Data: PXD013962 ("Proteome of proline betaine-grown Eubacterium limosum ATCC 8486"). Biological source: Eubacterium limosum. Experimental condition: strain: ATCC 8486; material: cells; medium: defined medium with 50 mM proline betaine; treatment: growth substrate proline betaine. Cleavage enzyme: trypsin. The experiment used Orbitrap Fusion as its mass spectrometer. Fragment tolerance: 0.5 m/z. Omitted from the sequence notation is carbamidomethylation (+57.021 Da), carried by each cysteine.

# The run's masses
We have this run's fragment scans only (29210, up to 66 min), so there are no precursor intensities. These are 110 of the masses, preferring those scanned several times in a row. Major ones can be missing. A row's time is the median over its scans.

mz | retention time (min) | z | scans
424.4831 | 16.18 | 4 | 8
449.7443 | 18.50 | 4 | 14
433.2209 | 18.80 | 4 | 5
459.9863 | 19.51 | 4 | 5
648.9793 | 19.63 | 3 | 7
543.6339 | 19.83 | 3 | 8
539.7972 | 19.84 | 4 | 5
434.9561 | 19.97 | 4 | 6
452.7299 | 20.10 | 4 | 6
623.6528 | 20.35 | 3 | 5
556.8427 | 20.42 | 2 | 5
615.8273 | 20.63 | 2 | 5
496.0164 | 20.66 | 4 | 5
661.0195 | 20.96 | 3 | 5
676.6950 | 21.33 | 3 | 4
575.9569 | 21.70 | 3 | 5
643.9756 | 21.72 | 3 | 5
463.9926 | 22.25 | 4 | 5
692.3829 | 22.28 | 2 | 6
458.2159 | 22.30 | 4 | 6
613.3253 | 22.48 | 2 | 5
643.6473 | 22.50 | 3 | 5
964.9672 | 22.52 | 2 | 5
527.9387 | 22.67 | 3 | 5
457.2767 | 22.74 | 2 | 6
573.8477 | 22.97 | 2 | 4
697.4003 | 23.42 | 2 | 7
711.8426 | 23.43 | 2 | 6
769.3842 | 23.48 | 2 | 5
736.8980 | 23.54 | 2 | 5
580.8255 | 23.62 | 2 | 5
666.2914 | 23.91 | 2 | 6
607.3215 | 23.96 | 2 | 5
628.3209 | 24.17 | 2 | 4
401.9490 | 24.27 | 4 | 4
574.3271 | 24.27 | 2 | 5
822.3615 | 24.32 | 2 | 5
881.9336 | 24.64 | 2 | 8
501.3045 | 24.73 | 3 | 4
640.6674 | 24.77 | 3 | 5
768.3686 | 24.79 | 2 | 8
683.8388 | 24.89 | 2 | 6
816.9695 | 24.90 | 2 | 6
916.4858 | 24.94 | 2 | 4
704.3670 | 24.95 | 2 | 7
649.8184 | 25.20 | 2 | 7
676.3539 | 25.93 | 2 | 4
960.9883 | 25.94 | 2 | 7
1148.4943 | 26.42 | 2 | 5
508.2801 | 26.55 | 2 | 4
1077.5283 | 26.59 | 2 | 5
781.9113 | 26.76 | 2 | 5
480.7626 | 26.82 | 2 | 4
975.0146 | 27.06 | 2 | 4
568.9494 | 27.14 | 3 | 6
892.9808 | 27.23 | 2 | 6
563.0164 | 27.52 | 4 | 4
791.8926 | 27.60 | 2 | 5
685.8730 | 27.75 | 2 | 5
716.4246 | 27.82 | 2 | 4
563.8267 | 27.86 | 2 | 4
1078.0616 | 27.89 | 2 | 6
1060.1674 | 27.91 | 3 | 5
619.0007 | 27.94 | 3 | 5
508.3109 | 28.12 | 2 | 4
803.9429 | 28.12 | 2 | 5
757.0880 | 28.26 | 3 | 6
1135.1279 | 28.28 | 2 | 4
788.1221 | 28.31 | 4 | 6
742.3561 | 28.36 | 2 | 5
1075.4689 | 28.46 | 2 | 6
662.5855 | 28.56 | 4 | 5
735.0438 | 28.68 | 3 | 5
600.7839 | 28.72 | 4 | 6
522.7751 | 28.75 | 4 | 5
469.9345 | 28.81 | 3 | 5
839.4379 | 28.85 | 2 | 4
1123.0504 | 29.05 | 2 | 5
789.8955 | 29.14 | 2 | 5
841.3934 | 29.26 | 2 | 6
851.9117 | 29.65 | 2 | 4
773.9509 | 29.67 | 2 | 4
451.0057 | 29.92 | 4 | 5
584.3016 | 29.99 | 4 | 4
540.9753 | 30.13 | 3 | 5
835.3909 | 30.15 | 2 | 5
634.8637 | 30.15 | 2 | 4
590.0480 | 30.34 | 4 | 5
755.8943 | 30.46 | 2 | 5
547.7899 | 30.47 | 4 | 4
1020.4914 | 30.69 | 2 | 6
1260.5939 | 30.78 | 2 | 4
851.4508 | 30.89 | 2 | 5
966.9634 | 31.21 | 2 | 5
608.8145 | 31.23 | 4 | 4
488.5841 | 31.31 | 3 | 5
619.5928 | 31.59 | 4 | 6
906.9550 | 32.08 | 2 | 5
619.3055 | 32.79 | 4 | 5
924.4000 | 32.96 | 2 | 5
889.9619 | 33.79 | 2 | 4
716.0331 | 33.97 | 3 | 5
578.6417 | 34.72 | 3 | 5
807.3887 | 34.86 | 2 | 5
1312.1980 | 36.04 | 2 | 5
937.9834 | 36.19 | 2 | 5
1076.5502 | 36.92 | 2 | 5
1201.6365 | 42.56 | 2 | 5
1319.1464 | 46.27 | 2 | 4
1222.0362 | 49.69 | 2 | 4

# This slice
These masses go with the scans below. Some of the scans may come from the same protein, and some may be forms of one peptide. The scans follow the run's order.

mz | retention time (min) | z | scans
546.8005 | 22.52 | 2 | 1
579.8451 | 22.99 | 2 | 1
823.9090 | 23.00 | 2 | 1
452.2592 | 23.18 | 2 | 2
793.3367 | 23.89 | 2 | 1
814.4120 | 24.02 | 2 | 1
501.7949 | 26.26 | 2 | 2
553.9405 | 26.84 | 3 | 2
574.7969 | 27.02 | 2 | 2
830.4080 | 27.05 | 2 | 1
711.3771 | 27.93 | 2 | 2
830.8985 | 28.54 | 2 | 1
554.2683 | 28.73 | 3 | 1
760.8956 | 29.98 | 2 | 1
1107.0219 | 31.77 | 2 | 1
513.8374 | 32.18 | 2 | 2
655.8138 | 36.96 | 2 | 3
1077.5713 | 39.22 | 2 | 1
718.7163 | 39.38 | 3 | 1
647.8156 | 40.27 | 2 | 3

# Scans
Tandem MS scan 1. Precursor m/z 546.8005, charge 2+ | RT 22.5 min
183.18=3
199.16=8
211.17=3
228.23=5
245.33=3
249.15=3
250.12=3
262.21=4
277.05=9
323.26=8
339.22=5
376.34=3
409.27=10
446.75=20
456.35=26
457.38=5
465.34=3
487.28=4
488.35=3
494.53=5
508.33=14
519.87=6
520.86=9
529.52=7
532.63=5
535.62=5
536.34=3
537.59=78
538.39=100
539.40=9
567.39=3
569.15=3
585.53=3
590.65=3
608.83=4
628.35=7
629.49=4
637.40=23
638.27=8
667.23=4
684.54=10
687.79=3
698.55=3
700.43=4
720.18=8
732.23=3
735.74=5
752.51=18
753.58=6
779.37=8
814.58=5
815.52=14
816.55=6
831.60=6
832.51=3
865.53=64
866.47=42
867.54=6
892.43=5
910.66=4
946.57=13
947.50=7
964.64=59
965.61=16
Best candidate: KVIDEVFDK
Confidence: 99%
Protein: V-type ATP synthase subunit E family protein (B2M23_17655, A0AAC9QWA5)
Assignments: 211.17 [b2-NH3], 228.23 [b2], 262.21 [y2], 323.26 [b3-H2O], 409.27 [y3], 456.35 [b4], 457.38 [b4 isotope], 508.33 [y4], 537.59 [parent-H2O^2+], 567.39 [b5-H2O], 585.53 [b5], 637.40 [y5], 638.27 [y5 isotope], 684.54 [b6], 752.51 [y6], 753.58 [y6 isotope], 814.58 [b7-NH3], 831.60 [b7], 832.51 [b7 isotope], 865.53 [y7], 866.47 [y7 isotope], 946.57 [b8], 964.64 [y8], 965.61 [y8 isotope]

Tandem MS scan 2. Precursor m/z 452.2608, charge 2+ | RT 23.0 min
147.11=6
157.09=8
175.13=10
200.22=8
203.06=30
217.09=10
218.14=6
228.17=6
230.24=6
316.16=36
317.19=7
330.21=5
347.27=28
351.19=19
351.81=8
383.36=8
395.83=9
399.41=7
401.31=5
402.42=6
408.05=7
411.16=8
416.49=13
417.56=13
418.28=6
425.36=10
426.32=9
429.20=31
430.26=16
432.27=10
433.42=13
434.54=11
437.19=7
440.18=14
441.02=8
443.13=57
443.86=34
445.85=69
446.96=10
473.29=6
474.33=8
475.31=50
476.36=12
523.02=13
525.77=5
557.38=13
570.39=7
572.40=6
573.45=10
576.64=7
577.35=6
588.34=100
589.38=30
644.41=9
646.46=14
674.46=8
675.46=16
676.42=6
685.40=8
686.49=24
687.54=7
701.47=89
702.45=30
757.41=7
Best candidate: SDIIQSIK
Confidence: 99%
Protein: Methionine gamma-lyase family protein (B2M23_19815, A0AAC9QZ82)
Assignments: 147.11 [y1], 175.13 [a2], 203.06 [b2], 316.16 [b3], 330.21 [y3-NH3], 347.27 [y3], 411.16 [b4-H2O], 429.20 [b4], 443.13 [parent-H2O^2+], 475.31 [y4], 476.36 [y4 isotope], 557.38 [b5], 570.39 [y5-H2O], 588.34 [y5], 589.38 [y5 isotope], 644.41 [b6], 701.47 [y6], 702.45 [y6 isotope], 757.41 [b7]

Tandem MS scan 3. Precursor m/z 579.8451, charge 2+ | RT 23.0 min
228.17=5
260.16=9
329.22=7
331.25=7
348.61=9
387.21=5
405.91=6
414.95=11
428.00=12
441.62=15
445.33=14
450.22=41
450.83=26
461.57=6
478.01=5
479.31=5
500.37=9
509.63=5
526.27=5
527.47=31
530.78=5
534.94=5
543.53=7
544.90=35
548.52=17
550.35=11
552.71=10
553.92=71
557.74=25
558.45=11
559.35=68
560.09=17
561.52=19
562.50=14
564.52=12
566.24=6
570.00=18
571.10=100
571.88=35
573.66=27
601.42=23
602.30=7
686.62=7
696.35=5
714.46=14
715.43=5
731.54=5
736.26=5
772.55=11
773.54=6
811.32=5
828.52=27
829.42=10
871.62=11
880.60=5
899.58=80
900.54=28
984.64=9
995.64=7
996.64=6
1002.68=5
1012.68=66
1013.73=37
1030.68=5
Best candidate: RTELTLNALK
Confidence: 99%
Protein: V-type ATP synthase subunit E family protein (B2M23_17655, A0AAC9QWA5)
Assignments: 260.16 [y2], 331.25 [y3], 387.21 [b3], 414.95 [b7^2+], 445.33 [y4], 450.22 [b8^2+], 500.37 [b4], 558.45 [y5], 571.10 [parent-H2O^2+], 601.42 [b5], 602.30 [b5 isotope], 714.46 [b6], 715.43 [b6 isotope], 772.55 [y7], 773.54 [y7 isotope], 828.52 [b7], 829.42 [b7 isotope], 899.58 [b8], 900.54 [b8 isotope], 984.64 [y9-H2O or a9], 995.64 [b9-NH3], 1002.68 [y9], 1012.68 [b9], 1013.73 [b9 isotope]

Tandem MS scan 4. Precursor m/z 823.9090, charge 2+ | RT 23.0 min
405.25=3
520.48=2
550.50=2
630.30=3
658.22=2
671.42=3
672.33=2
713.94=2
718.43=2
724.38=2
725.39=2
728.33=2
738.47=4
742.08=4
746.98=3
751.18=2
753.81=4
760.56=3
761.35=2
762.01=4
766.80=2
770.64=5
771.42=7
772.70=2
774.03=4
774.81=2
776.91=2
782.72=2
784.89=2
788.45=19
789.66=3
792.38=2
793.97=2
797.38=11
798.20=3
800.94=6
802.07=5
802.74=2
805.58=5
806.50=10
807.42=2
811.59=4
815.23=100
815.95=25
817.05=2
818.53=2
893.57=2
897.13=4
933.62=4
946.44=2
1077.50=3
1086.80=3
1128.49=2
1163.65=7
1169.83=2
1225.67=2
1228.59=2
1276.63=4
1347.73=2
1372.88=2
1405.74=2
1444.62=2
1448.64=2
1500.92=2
Best candidate: QIELTEDGKIDEEK
Confidence: 99%
Protein: Methionine gamma-lyase family protein (B2M23_19815, A0AAC9QZ82)
Assignments: 405.25 [y3], 520.48 [y4], 811.59 [b7-H2O], 815.23 [parent-H2O^2+], 933.62 [y8], 1163.65 [y10], 1276.63 [y11]

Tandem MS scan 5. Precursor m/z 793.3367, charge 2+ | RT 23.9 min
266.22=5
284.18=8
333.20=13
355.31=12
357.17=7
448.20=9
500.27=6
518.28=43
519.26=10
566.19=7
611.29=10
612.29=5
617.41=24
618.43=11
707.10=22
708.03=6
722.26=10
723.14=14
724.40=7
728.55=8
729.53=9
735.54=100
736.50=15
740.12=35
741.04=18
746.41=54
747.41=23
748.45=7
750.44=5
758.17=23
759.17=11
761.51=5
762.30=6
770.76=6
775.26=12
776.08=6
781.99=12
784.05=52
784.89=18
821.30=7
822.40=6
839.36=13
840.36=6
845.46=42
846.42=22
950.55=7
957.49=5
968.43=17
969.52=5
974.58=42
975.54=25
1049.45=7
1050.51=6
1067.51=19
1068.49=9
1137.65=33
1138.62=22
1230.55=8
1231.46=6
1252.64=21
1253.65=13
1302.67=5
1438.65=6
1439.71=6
Best candidate: unassigned

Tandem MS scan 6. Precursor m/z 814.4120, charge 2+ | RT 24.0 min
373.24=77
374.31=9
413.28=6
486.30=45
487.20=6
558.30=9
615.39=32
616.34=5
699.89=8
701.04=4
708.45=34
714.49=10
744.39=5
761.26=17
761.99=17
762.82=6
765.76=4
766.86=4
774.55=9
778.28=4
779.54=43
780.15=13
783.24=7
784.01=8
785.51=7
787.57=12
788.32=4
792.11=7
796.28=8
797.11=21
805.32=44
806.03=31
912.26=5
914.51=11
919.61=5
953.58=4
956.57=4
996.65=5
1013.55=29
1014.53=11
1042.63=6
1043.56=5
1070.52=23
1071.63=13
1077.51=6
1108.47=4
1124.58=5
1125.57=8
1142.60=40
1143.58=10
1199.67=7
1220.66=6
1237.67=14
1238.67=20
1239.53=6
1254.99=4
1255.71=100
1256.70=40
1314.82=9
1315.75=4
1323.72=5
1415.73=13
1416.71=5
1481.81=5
Best candidate: VITDEGGNQVELPEK
Confidence: 99%
Protein: Fe/B12 periplasmic-binding domain-containing protein (B2M23_15885, A0AAC9W4A7)
Assignments: 373.24 [y3], 374.31 [y3 isotope], 486.30 [y4], 487.20 [y4 isotope], 558.30 [b5], 615.39 [y5 or b6], 708.45 [y13^2+], 714.49 [y6], 805.32 [parent-H2O^2+], 914.51 [b9], 956.57 [y8], 1013.55 [y9 or b10], 1070.52 [y10], 1071.63 [y10 isotope], 1124.58 [b11-H2O], 1125.57 [b11-NH3], 1142.60 [b11], 1143.58 [b11 isotope], 1199.67 [y11], 1237.67 [b12-H2O], 1238.67 [b12-NH3], 1239.53 [b12-NH3 isotope], 1255.71 [b12], 1256.70 [b12 isotope], 1314.82 [y12], 1315.75 [y12 isotope], 1415.73 [y13], 1416.71 [y13 isotope], 1481.81 [b14]

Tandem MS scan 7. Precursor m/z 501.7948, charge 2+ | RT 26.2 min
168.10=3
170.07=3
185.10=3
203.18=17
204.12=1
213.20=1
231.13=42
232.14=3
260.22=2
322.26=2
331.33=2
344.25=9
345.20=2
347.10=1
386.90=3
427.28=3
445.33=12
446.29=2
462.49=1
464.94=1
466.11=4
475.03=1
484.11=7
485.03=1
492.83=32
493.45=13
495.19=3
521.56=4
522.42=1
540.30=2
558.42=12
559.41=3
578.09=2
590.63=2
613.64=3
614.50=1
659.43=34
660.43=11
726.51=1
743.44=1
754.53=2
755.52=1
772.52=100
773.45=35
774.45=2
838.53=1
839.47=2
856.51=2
Relative to scan 3, the neutral mass is about 156.10 Da lighter. Recurring here: scan 3's y3, y4, y5 and y7. Moved by the same mass: that scan's b3 to 231.13 (b2 here), b4 to 344.25 (b3 here).
Best candidate: TELTLNALK
Confidence: 99%
Protein: V-type ATP synthase subunit E family protein (B2M23_17655, A0AAC9QWA5)
Assignments: 203.18 [a2], 231.13 [b2], 331.33 [y3], 344.25 [b3], 386.90 [y7^2+], 445.33 [y4], 446.29 [y4 isotope], 492.83 [parent-H2O^2+], 558.42 [y5], 559.41 [y5 isotope], 659.43 [y6], 660.43 [y6 isotope], 772.52 [y7], 773.45 [y7 isotope], 839.47 [b8-NH3]

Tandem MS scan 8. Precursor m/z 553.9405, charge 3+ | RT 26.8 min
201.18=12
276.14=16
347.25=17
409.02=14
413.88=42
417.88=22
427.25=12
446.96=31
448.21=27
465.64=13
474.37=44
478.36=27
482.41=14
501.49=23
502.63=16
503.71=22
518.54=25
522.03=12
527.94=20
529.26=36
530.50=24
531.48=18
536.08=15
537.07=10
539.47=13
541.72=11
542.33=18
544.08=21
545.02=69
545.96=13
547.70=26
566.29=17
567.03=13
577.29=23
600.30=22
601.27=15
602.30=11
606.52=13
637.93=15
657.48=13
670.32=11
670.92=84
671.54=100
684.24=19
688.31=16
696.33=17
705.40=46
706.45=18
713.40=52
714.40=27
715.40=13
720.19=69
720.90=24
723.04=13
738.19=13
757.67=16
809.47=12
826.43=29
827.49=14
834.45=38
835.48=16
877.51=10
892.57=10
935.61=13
Best candidate: ANEDVALIEQETAEK
Confidence: 99%
Protein: V-type ATP synthase subunit E family protein (B2M23_17655, A0AAC9QWA5)
Assignments: 276.14 [y2], 347.25 [y3], 413.88 [b8^2+], 417.88 [y7^2+], 448.21 [y4], 474.37 [y8^2+], 478.36 [b9^2+], 529.26 [b5], 542.33 [b10^2+], 566.29 [y10^2+], 577.29 [y5], 600.30 [b6], 657.48 [b12^2+], 688.31 [y6-NH3], 705.40 [y6], 706.45 [y6 isotope], 713.40 [b7], 714.40 [b7 isotope], 738.19 [y13^2+], 757.67 [b14^2+], 826.43 [b8], 827.49 [b8 isotope], 834.45 [y7], 835.48 [y7 isotope]

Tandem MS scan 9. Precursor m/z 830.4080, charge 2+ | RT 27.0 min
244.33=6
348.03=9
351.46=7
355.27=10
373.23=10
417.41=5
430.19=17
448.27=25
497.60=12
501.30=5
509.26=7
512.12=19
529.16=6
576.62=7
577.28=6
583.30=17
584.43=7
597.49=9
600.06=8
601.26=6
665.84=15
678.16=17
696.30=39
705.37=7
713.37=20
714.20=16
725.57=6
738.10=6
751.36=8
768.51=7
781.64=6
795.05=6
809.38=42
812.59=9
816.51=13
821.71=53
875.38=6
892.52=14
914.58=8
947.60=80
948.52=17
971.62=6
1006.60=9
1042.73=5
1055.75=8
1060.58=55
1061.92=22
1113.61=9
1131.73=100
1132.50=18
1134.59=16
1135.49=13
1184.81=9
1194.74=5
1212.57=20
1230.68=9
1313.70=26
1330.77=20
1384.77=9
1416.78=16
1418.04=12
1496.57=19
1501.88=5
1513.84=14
The same neutral mass as scan 8, in a different charge state and at about the same time. Recurring here: scan 8's b5, b7, y4, y5, y6 and y13^2+.
Best candidate: ANEDVALIEQETAEK
Confidence: 99%
Protein: V-type ATP synthase subunit E family protein (B2M23_17655, A0AAC9QWA5)
Assignments: 430.19 [b4], 448.27 [y4], 501.30 [a5], 512.12 [b5-NH3], 529.16 [b5], 577.28 [y5], 583.30 [b6-NH3], 584.43 [b6-NH3 isotope], 696.30 [b7-NH3], 705.37 [y6], 713.37 [b7], 738.10 [y13^2+], 795.05 [y14^2+], 809.38 [b8-NH3], 821.71 [parent-H2O^2+], 947.60 [y8], 948.52 [y8 isotope], 1060.58 [y9], 1113.61 [y10-H2O], 1131.73 [y10], 1194.74 [b11-H2O], 1212.57 [b11], 1230.68 [y11], 1313.70 [b12], 1384.77 [b13], 1513.84 [b14]

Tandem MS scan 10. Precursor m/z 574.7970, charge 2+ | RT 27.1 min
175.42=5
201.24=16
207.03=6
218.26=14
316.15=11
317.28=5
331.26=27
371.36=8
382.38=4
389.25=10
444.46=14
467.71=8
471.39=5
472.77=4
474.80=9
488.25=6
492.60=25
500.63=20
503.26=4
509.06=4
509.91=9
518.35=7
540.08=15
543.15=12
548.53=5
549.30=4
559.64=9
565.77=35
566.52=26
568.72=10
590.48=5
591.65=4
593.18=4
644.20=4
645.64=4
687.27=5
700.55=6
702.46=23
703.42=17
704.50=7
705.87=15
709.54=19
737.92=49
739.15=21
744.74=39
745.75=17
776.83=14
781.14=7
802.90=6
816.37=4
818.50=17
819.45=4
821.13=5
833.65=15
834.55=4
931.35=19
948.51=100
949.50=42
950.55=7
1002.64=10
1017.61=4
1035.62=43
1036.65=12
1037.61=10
Best candidate: ISDMEEIIAK
Confidence: 99%
Protein: Methionine gamma-lyase family protein (B2M23_19815, A0AAC9QZ82)
Assignments: 201.24 [b2], 218.26 [y2], 316.15 [b3], 331.26 [y3], 444.46 [y4], 474.80 [y8^2+], 518.35 [y9^2+], 565.77 [parent-H2O^2+], 687.27 [b6-H2O], 702.46 [y6], 818.50 [b7], 819.45 [b7 isotope], 833.65 [y7], 834.55 [y7 isotope], 948.51 [y8], 949.50 [y8 isotope], 1002.64 [b9], 1017.61 [y9-H2O], 1035.62 [y9], 1036.65 [y9 isotope]

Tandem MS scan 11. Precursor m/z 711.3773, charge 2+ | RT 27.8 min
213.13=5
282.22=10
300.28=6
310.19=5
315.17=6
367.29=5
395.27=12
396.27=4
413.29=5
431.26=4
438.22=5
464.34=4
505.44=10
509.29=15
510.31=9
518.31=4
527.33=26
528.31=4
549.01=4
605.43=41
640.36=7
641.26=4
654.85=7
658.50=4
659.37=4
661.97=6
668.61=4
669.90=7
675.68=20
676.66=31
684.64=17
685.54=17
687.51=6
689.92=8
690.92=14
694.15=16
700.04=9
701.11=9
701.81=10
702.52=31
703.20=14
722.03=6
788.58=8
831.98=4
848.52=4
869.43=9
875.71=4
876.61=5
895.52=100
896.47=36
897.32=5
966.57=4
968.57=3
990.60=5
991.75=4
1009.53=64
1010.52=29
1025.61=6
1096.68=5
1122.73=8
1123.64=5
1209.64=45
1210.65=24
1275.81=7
Best candidate: IVSINPSAMAQYK
Confidence: 99%
Protein: Fe/B12 periplasmic-binding domain-containing protein (B2M23_15885, A0AAC9W4A7)
Assignments: 213.13 [b2], 282.22 [b3-H2O], 300.28 [b3], 310.19 [y2], 395.27 [b4-H2O], 413.29 [b4], 438.22 [y3], 505.44 [y9^2+], 509.29 [y4], 527.33 [b5], 528.31 [b5 isotope], 605.43 [y11^2+], 640.36 [y5], 641.26 [y5 isotope], 654.85 [y12^2+], 702.52 [parent-H2O^2+], 703.20 [parent-NH3^2+], 895.52 [y8], 896.47 [y8 isotope], 966.57 [b10-H2O], 1009.53 [y9], 1010.52 [y9 isotope], 1122.73 [y10], 1123.64 [y10 isotope], 1209.64 [y11], 1210.65 [y11 isotope], 1275.81 [b12]

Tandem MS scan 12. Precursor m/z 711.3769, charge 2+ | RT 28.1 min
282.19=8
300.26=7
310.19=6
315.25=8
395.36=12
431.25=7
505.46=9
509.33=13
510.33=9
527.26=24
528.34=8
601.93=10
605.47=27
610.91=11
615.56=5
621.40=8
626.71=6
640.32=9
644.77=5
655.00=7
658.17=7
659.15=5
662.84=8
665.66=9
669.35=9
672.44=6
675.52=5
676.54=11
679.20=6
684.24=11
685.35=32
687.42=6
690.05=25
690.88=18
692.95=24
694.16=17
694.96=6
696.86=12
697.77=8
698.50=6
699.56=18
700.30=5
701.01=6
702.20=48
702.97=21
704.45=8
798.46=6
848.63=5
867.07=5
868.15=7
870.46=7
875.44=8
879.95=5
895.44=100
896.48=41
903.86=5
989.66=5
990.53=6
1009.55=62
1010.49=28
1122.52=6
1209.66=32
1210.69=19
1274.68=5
The same precursor as scan 11 and at about the same time. Shared peaks include scan 11's y5, y8, y9, y9^2+, y10, y11, y11^2+ and y12^2+.
Best candidate: IVSINPSAMAQYK
Confidence: 99%
Protein: Fe/B12 periplasmic-binding domain-containing protein (B2M23_15885, A0AAC9W4A7)
Assignments: 282.19 [b3-H2O], 300.26 [b3], 310.19 [y2], 395.36 [b4-H2O], 505.46 [y9^2+], 509.33 [y4 or b5-H2O], 527.26 [b5], 528.34 [b5 isotope], 605.47 [y11^2+], 640.32 [y5], 655.00 [y12^2+], 702.20 [parent-H2O^2+], 798.46 [y7], 895.44 [y8], 896.48 [y8 isotope], 1009.55 [y9], 1010.49 [y9 isotope], 1122.52 [y10], 1209.66 [y11], 1210.69 [y11 isotope]

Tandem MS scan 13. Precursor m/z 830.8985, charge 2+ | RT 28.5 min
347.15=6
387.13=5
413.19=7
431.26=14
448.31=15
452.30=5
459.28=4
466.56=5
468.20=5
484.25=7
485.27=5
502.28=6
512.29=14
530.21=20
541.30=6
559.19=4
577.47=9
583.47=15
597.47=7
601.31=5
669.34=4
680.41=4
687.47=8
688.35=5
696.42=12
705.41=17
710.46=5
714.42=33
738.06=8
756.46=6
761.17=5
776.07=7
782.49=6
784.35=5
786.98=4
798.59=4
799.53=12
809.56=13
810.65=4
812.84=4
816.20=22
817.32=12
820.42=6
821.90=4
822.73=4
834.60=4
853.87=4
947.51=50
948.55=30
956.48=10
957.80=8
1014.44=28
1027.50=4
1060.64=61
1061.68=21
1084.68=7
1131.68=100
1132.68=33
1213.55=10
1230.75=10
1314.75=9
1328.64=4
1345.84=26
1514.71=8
Against scan 9, the neutral mass is about 0.98 Da heavier. The peaks in common include that scan's y4, y5, y6, y8, y9, y10, y11 and y13^2+.
Best candidate: AN[Deamidated]EDVALIEQETAEK
Confidence: 95%
Protein: V-type ATP synthase subunit E family protein (B2M23_17655, A0AAC9QWA5)
Assignments: 347.15 [y3], 413.19 [b4-H2O], 431.26 [b4], 448.31 [y4], 502.28 [a5], 512.29 [b5-H2O], 530.21 [b5], 577.47 [y5], 601.31 [b6], 687.47 [y6-H2O], 696.42 [b7-H2O], 705.41 [y6], 714.42 [b7], 738.06 [y13^2+], 799.53 [a8], 809.56 [b8-H2O], 810.65 [b8-H2O isotope], 834.60 [y7], 947.51 [y8], 948.55 [y8 isotope], 956.48 [b9], 1060.64 [y9], 1061.68 [y9 isotope], 1084.68 [b10], 1131.68 [y10], 1132.68 [y10 isotope], 1213.55 [b11], 1230.75 [y11], 1314.75 [b12], 1345.84 [y12], 1514.71 [b14]

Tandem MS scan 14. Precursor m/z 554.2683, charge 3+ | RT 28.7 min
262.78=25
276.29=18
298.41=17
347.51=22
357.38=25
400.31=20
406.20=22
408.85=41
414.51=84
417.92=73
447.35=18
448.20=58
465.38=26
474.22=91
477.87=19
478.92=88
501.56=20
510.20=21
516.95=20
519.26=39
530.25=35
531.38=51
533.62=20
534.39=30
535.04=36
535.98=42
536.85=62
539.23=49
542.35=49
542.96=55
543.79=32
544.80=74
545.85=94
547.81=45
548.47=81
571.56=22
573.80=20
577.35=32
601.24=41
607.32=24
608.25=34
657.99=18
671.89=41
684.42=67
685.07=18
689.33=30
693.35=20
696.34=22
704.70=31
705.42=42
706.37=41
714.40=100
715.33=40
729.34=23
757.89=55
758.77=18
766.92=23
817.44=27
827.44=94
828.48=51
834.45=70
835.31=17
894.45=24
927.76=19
The same neutral mass as scan 13, at another charge and at about the same time. Recurring here: scan 13's b5, b6, b7, y4, y5, y6 and y7.
Best candidate: AN[Deamidated]EDVALIEQETAEK
Confidence: 95%
Protein: V-type ATP synthase subunit E family protein (B2M23_17655, A0AAC9QWA5)
Assignments: 276.29 [y2], 414.51 [b8^2+], 417.92 [y7^2+], 448.20 [y4], 465.38 [y8-H2O^2+], 474.22 [y8^2+], 478.92 [b9^2+], 530.25 [b5], 542.96 [b10^2+], 548.47 [parent-H2O^3+], 577.35 [y5], 601.24 [b6], 607.32 [b11^2+], 657.99 [b12^2+], 693.35 [b13^2+], 696.34 [b7-H2O], 705.42 [y6], 714.40 [b7], 715.33 [b7 isotope], 757.89 [b14^2+], 817.44 [y7-NH3], 827.44 [b8], 828.48 [b8 isotope], 834.45 [y7], 835.31 [y7 isotope]

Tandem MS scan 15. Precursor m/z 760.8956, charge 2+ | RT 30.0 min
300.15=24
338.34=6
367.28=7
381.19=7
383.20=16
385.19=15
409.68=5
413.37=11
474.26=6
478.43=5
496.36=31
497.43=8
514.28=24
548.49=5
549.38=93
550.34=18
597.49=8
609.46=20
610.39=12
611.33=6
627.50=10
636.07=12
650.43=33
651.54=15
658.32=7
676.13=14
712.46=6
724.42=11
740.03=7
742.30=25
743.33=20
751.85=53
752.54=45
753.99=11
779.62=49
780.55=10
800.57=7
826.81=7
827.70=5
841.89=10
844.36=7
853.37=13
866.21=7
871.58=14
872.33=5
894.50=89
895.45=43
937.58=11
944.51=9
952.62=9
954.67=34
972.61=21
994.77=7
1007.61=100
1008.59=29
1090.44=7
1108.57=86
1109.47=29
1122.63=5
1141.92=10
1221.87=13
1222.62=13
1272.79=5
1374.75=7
Best candidate: IGELTLDETPASFK
Confidence: 99%
Protein: V-type ATP synthase subunit E family protein (B2M23_17655, A0AAC9QWA5)
Assignments: 300.15 [b3], 381.19 [y3], 385.19 [a4], 413.37 [b4], 496.36 [b5-H2O], 497.43 [b5-H2O isotope], 514.28 [b5], 549.38 [y5], 550.34 [y5 isotope], 609.46 [b6-H2O], 627.50 [b6], 650.43 [y6], 651.54 [y6 isotope], 676.13 [y12^2+], 724.42 [b7-H2O], 742.30 [b7], 751.85 [parent-H2O^2+], 779.62 [y7], 780.55 [y7 isotope], 853.37 [b8-H2O], 871.58 [b8], 894.50 [y8], 895.45 [y8 isotope], 954.67 [b9-H2O], 972.61 [b9], 1007.61 [y9], 1008.59 [y9 isotope], 1108.57 [y10], 1109.47 [y10 isotope], 1122.63 [b11-H2O], 1221.87 [y11], 1374.75 [b13]

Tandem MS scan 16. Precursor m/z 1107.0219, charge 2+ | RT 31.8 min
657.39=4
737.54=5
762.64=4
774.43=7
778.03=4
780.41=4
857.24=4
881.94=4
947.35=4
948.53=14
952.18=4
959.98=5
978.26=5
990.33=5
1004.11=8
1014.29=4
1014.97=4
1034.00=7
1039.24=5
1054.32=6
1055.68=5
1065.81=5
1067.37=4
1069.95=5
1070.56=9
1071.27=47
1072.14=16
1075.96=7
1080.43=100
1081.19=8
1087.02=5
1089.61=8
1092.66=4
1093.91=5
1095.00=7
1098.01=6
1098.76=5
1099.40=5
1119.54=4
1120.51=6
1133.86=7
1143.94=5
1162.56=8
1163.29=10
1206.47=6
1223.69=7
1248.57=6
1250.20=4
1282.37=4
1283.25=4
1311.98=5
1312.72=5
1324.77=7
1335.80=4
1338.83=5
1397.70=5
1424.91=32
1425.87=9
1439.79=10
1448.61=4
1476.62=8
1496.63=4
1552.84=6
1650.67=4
Best candidate: FFNHDLTDEEIDTIYNVK
Confidence: 99%
Protein: Fe/B12 periplasmic-binding domain-containing protein (B2M23_15885, A0AAC9W4A7)
Assignments: 737.54 [y6], 774.43 [b6], 948.53 [y8-NH3], 959.98 [y16^2+], 1119.54 [b9], 1223.69 [y10], 1248.57 [b10], 1338.83 [y11], 1439.79 [y12], 1476.62 [b12], 1552.84 [y13]

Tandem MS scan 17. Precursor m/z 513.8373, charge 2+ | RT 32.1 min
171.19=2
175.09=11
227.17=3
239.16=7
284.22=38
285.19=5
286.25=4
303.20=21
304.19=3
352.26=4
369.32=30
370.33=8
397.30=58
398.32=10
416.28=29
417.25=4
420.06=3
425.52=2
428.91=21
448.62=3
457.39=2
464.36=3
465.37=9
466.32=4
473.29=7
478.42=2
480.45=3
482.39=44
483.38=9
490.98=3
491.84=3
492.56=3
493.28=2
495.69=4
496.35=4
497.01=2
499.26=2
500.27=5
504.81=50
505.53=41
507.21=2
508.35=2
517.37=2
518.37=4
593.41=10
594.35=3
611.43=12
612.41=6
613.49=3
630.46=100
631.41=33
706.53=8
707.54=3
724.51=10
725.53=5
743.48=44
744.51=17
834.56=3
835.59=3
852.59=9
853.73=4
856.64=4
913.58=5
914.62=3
Best candidate: LGLLLTLQR
Confidence: 99%
Protein: Methionine gamma-lyase family protein (B2M23_19815, A0AAC9QZ82)
Assignments: 171.19 [b2], 175.09 [y1], 284.22 [b3], 303.20 [y2], 397.30 [b4], 398.32 [b4 isotope], 416.28 [y3], 417.25 [y3 isotope], 428.91 [y7^2+], 499.26 [y4-H2O], 500.27 [y4-NH3], 504.81 [parent-H2O^2+], 517.37 [y4], 593.41 [b6-H2O], 594.35 [b6-H2O isotope], 611.43 [b6], 630.46 [y5], 631.41 [y5 isotope], 706.53 [b7-H2O], 707.54 [b7-H2O isotope], 724.51 [b7], 743.48 [y6], 744.51 [y6 isotope], 834.56 [b8-H2O], 835.59 [b8-NH3], 852.59 [b8], 853.73 [b8 isotope], 856.64 [y7], 913.58 [y8], 914.62 [y8 isotope]

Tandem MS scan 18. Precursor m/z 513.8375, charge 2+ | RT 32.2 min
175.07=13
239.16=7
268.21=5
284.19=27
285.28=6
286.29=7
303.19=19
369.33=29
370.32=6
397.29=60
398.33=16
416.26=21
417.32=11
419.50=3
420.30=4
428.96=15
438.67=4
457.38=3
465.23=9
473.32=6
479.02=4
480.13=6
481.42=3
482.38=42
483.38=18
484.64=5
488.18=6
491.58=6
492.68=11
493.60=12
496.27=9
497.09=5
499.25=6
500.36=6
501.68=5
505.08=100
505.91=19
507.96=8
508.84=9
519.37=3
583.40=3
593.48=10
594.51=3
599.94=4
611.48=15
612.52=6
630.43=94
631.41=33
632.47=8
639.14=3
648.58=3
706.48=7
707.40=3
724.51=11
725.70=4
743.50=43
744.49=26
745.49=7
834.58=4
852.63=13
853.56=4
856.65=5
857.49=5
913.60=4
The same precursor as scan 17 and at about the same time. Shared peaks include that scan's y1, y2, y3, y5, y6, y7, y7^2+ and y8.
Best candidate: LGLLLTLQR
Confidence: 99%
Protein: Methionine gamma-lyase family protein (B2M23_19815, A0AAC9QZ82)
Assignments: 175.07 [y1], 284.19 [b3], 303.19 [y2], 369.33 [a4], 397.29 [b4], 398.33 [b4 isotope], 416.26 [y3], 428.96 [y7^2+], 457.38 [y8^2+], 482.38 [a5], 499.25 [y4-H2O], 500.36 [y4-NH3], 505.08 [parent-H2O^2+], 583.40 [a6], 593.48 [b6-H2O], 594.51 [b6-H2O isotope], 611.48 [b6], 612.52 [b6 isotope], 630.43 [y5], 631.41 [y5 isotope], 706.48 [b7-H2O], 707.40 [b7-H2O isotope], 724.51 [b7], 725.70 [b7 isotope], 743.50 [y6], 744.49 [y6 isotope], 834.58 [b8-H2O], 852.63 [b8], 853.56 [b8 isotope], 856.65 [y7], 913.60 [y8]

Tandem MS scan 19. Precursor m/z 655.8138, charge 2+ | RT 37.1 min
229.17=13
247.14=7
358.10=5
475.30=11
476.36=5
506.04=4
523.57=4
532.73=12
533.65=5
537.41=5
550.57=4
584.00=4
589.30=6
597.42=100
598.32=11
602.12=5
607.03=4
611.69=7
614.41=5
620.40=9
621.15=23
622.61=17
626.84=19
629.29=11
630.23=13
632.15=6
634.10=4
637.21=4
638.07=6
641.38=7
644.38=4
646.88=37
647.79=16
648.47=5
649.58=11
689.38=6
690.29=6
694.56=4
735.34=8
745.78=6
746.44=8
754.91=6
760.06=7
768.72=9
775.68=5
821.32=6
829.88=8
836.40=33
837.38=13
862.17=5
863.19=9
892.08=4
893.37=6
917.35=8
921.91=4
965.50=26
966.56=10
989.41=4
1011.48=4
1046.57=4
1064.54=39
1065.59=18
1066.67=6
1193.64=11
Best candidate: EVAEM[Oxidation]LFEVEV
Confidence: 99%
Protein: V-type ATP synthase subunit E family protein (B2M23_17655, A0AAC9QWA5)
Assignments: 229.17 [b2], 247.14 [y2], 475.30 [y4], 476.36 [y4 isotope], 646.88 [parent-H2O^2+], 689.38 [b6], 735.34 [y6], 836.40 [b7], 837.38 [b7 isotope], 965.50 [b8], 966.56 [b8 isotope], 1011.48 [y8], 1046.57 [b9-H2O], 1064.54 [b9], 1065.59 [b9 isotope], 1193.64 [b10]

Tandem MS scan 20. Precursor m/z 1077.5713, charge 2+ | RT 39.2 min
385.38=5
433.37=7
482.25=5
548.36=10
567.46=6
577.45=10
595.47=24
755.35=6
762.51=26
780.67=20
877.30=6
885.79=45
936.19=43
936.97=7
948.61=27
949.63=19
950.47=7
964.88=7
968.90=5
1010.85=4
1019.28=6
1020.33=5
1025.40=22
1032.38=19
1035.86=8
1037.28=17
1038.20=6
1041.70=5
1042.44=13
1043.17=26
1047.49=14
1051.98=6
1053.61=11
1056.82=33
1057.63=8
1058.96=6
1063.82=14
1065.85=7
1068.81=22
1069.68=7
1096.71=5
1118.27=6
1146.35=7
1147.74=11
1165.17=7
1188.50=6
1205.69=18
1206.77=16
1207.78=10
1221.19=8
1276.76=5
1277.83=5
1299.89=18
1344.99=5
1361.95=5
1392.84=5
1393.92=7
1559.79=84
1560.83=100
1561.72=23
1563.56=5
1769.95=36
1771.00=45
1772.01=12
Best candidate: VAITPIPWASAVWTIDGGSGR
Confidence: 99%
Protein: Fe/B12 periplasmic-binding domain-containing protein (B2M23_15885, A0AAC9W4A7)
Assignments: 385.38 [b4], 433.37 [y5], 482.25 [b5], 548.36 [y6], 567.46 [a6], 577.45 [b6-H2O], 595.47 [b6], 762.51 [y8], 780.67 [y15^2+], 885.79 [y17^2+], 936.19 [y18^2+], 948.61 [y9], 949.63 [b9], 950.47 [b9 isotope], 1019.28 [y20-H2O^2+], 1047.49 [y10], 1068.81 [parent-H2O^2+], 1205.69 [y12], 1206.77 [b12], 1207.78 [b12 isotope], 1276.76 [y13], 1277.83 [y13 isotope], 1392.84 [b13], 1559.79 [y15], 1560.83 [y15 isotope], 1769.95 [y17], 1771.00 [y17 isotope]

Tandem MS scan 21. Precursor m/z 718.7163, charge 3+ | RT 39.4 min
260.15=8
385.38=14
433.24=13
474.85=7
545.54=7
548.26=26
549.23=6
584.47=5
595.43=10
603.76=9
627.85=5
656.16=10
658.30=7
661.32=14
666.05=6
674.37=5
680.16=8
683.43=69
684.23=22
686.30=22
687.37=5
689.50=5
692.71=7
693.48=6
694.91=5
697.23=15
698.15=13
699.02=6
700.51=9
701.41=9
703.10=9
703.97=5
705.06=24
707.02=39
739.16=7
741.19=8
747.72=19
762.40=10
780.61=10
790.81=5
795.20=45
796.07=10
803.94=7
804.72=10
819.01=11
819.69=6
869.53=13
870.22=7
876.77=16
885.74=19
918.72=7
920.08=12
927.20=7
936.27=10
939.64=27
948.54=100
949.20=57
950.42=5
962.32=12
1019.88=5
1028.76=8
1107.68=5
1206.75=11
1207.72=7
The same neutral mass as scan 20, in a different charge state and at about the same time. Recurring here: that scan's b12, y5, y6, y8, y9, y15^2+, y17^2+ and y18^2+.
Best candidate: VAITPIPWASAVWTIDGGSGR
Confidence: 99%
Protein: Fe/B12 periplasmic-binding domain-containing protein (B2M23_15885, A0AAC9W4A7)
Assignments: 385.38 [b4], 433.24 [y5], 474.85 [y9^2+], 548.26 [y6], 549.23 [y6 isotope], 595.43 [b6], 603.76 [b12^2+ or y12^2+], 661.32 [y7], 674.37 [b7-H2O], 697.23 [b13^2+], 747.72 [b14^2+], 762.40 [y8], 780.61 [y15^2+], 795.20 [b15-H2O^2+], 803.94 [b15^2+], 885.74 [y17^2+], 918.72 [b18^2+], 927.20 [y18-H2O^2+], 936.27 [y18^2+], 948.54 [y9], 962.32 [b19^2+], 1107.68 [b11], 1206.75 [b12], 1207.72 [b12 isotope]

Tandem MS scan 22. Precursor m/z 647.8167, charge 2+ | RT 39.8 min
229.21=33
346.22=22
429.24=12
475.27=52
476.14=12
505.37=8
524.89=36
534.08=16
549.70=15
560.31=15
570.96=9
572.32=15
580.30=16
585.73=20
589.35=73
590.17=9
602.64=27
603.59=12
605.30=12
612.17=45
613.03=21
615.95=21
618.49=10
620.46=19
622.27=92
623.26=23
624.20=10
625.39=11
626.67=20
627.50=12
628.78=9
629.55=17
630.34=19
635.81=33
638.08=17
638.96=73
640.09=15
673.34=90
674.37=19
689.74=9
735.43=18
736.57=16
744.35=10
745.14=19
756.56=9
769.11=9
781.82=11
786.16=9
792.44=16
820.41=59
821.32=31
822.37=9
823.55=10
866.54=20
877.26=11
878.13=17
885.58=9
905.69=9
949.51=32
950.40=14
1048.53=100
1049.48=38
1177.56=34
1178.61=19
Compared with scan 19, this peptide measures about 15.99 Da lighter. Shared peaks include scan 19's b2, y4 and y6. Shifted by that mass: that scan's b6 to 673.34, b7 to 820.41, b8 to 949.51, b9 to 1048.53, b10 to 1177.56.
Best candidate: EVAEMLFEVEV
Confidence: 98%
Protein: V-type ATP synthase subunit E family protein (B2M23_17655, A0AAC9QWA5)
Assignments: 229.21 [b2], 346.22 [y3], 429.24 [b4], 475.27 [y4], 476.14 [y4 isotope], 560.31 [b5], 622.27 [y5], 623.26 [y5 isotope], 638.96 [parent-H2O^2+], 673.34 [b6], 674.37 [b6 isotope], 735.43 [y6], 792.44 [a7], 820.41 [b7], 821.32 [b7 isotope], 866.54 [y7], 949.51 [b8], 950.40 [b8 isotope], 1048.53 [b9], 1049.48 [b9 isotope], 1177.56 [b10], 1178.61 [b10 isotope]

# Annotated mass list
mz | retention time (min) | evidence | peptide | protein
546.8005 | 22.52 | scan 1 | KVIDEVFDK | V-type ATP synthase subunit E family protein (A0AAC9QWA5)
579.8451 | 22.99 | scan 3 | RTELTLNALK | V-type ATP synthase subunit E family protein (A0AAC9QWA5)
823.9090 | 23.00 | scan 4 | QIELTEDGKIDEEK | Methionine gamma-lyase family protein (A0AAC9QZ82)
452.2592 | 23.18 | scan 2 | SDIIQSIK | Methionine gamma-lyase family protein (A0AAC9QZ82)
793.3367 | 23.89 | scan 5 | unknown | -
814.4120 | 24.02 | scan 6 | VITDEGGNQVELPEK | Fe/B12 periplasmic-binding domain-containing protein (A0AAC9W4A7)
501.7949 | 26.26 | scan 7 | TELTLNALK | V-type ATP synthase subunit E family protein (A0AAC9QWA5)
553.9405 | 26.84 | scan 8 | ANEDVALIEQETAEK | V-type ATP synthase subunit E family protein (A0AAC9QWA5)
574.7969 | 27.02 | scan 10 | ISDMEEIIAK | Methionine gamma-lyase family protein (A0AAC9QZ82)
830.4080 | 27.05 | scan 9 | ANEDVALIEQETAEK | V-type ATP synthase subunit E family protein (A0AAC9QWA5)
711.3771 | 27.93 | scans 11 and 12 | IVSINPSAMAQYK | Fe/B12 periplasmic-binding domain-containing protein (A0AAC9W4A7)
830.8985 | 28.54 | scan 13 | AN[Deamidated]EDVALIEQETAEK | V-type ATP synthase subunit E family protein (A0AAC9QWA5)
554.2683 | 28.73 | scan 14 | AN[Deamidated]EDVALIEQETAEK | V-type ATP synthase subunit E family protein (A0AAC9QWA5)
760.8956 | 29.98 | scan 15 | IGELTLDETPASFK | V-type ATP synthase subunit E family protein (A0AAC9QWA5)
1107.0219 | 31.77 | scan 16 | FFNHDLTDEEIDTIYNVK | Fe/B12 periplasmic-binding domain-containing protein (A0AAC9W4A7)
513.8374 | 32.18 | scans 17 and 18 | LGLLLTLQR | Methionine gamma-lyase family protein (A0AAC9QZ82)
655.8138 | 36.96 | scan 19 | EVAEM[Oxidation]LFEVEV | V-type ATP synthase subunit E family protein (A0AAC9QWA5)
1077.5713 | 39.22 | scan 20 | VAITPIPWASAVWTIDGGSGR | Fe/B12 periplasmic-binding domain-containing protein (A0AAC9W4A7)
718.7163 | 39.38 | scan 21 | VAITPIPWASAVWTIDGGSGR | Fe/B12 periplasmic-binding domain-containing protein (A0AAC9W4A7)
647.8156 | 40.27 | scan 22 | EVAEMLFEVEV | V-type ATP synthase subunit E family protein (A0AAC9QWA5)

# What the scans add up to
- Scans 1, 3, 7, 8, 9, 13, 14, 15, 19 and 22: 6 peptides of V-type ATP synthase subunit E family protein (B2M23_17655, A0AAC9QWA5). These scans cover residues 14-28, 39-48, 80-88, 148-161 and 191-201 of its 201 residues.
- Scans 2, 4, 10, 17 and 18: 4 peptides of Methionine gamma-lyase family protein (B2M23_19815, A0AAC9QZ82). These scans cover residues 154-167, 195-204, 330-337 and 415-423 of its 440 residues.
- Scans 6, 11, 12, 16, 20 and 21: 4 peptides of Fe/B12 periplasmic-binding domain-containing protein (B2M23_15885, A0AAC9W4A7). These scans cover residues 39-53, 57-90 and 342-359 of its 362 residues.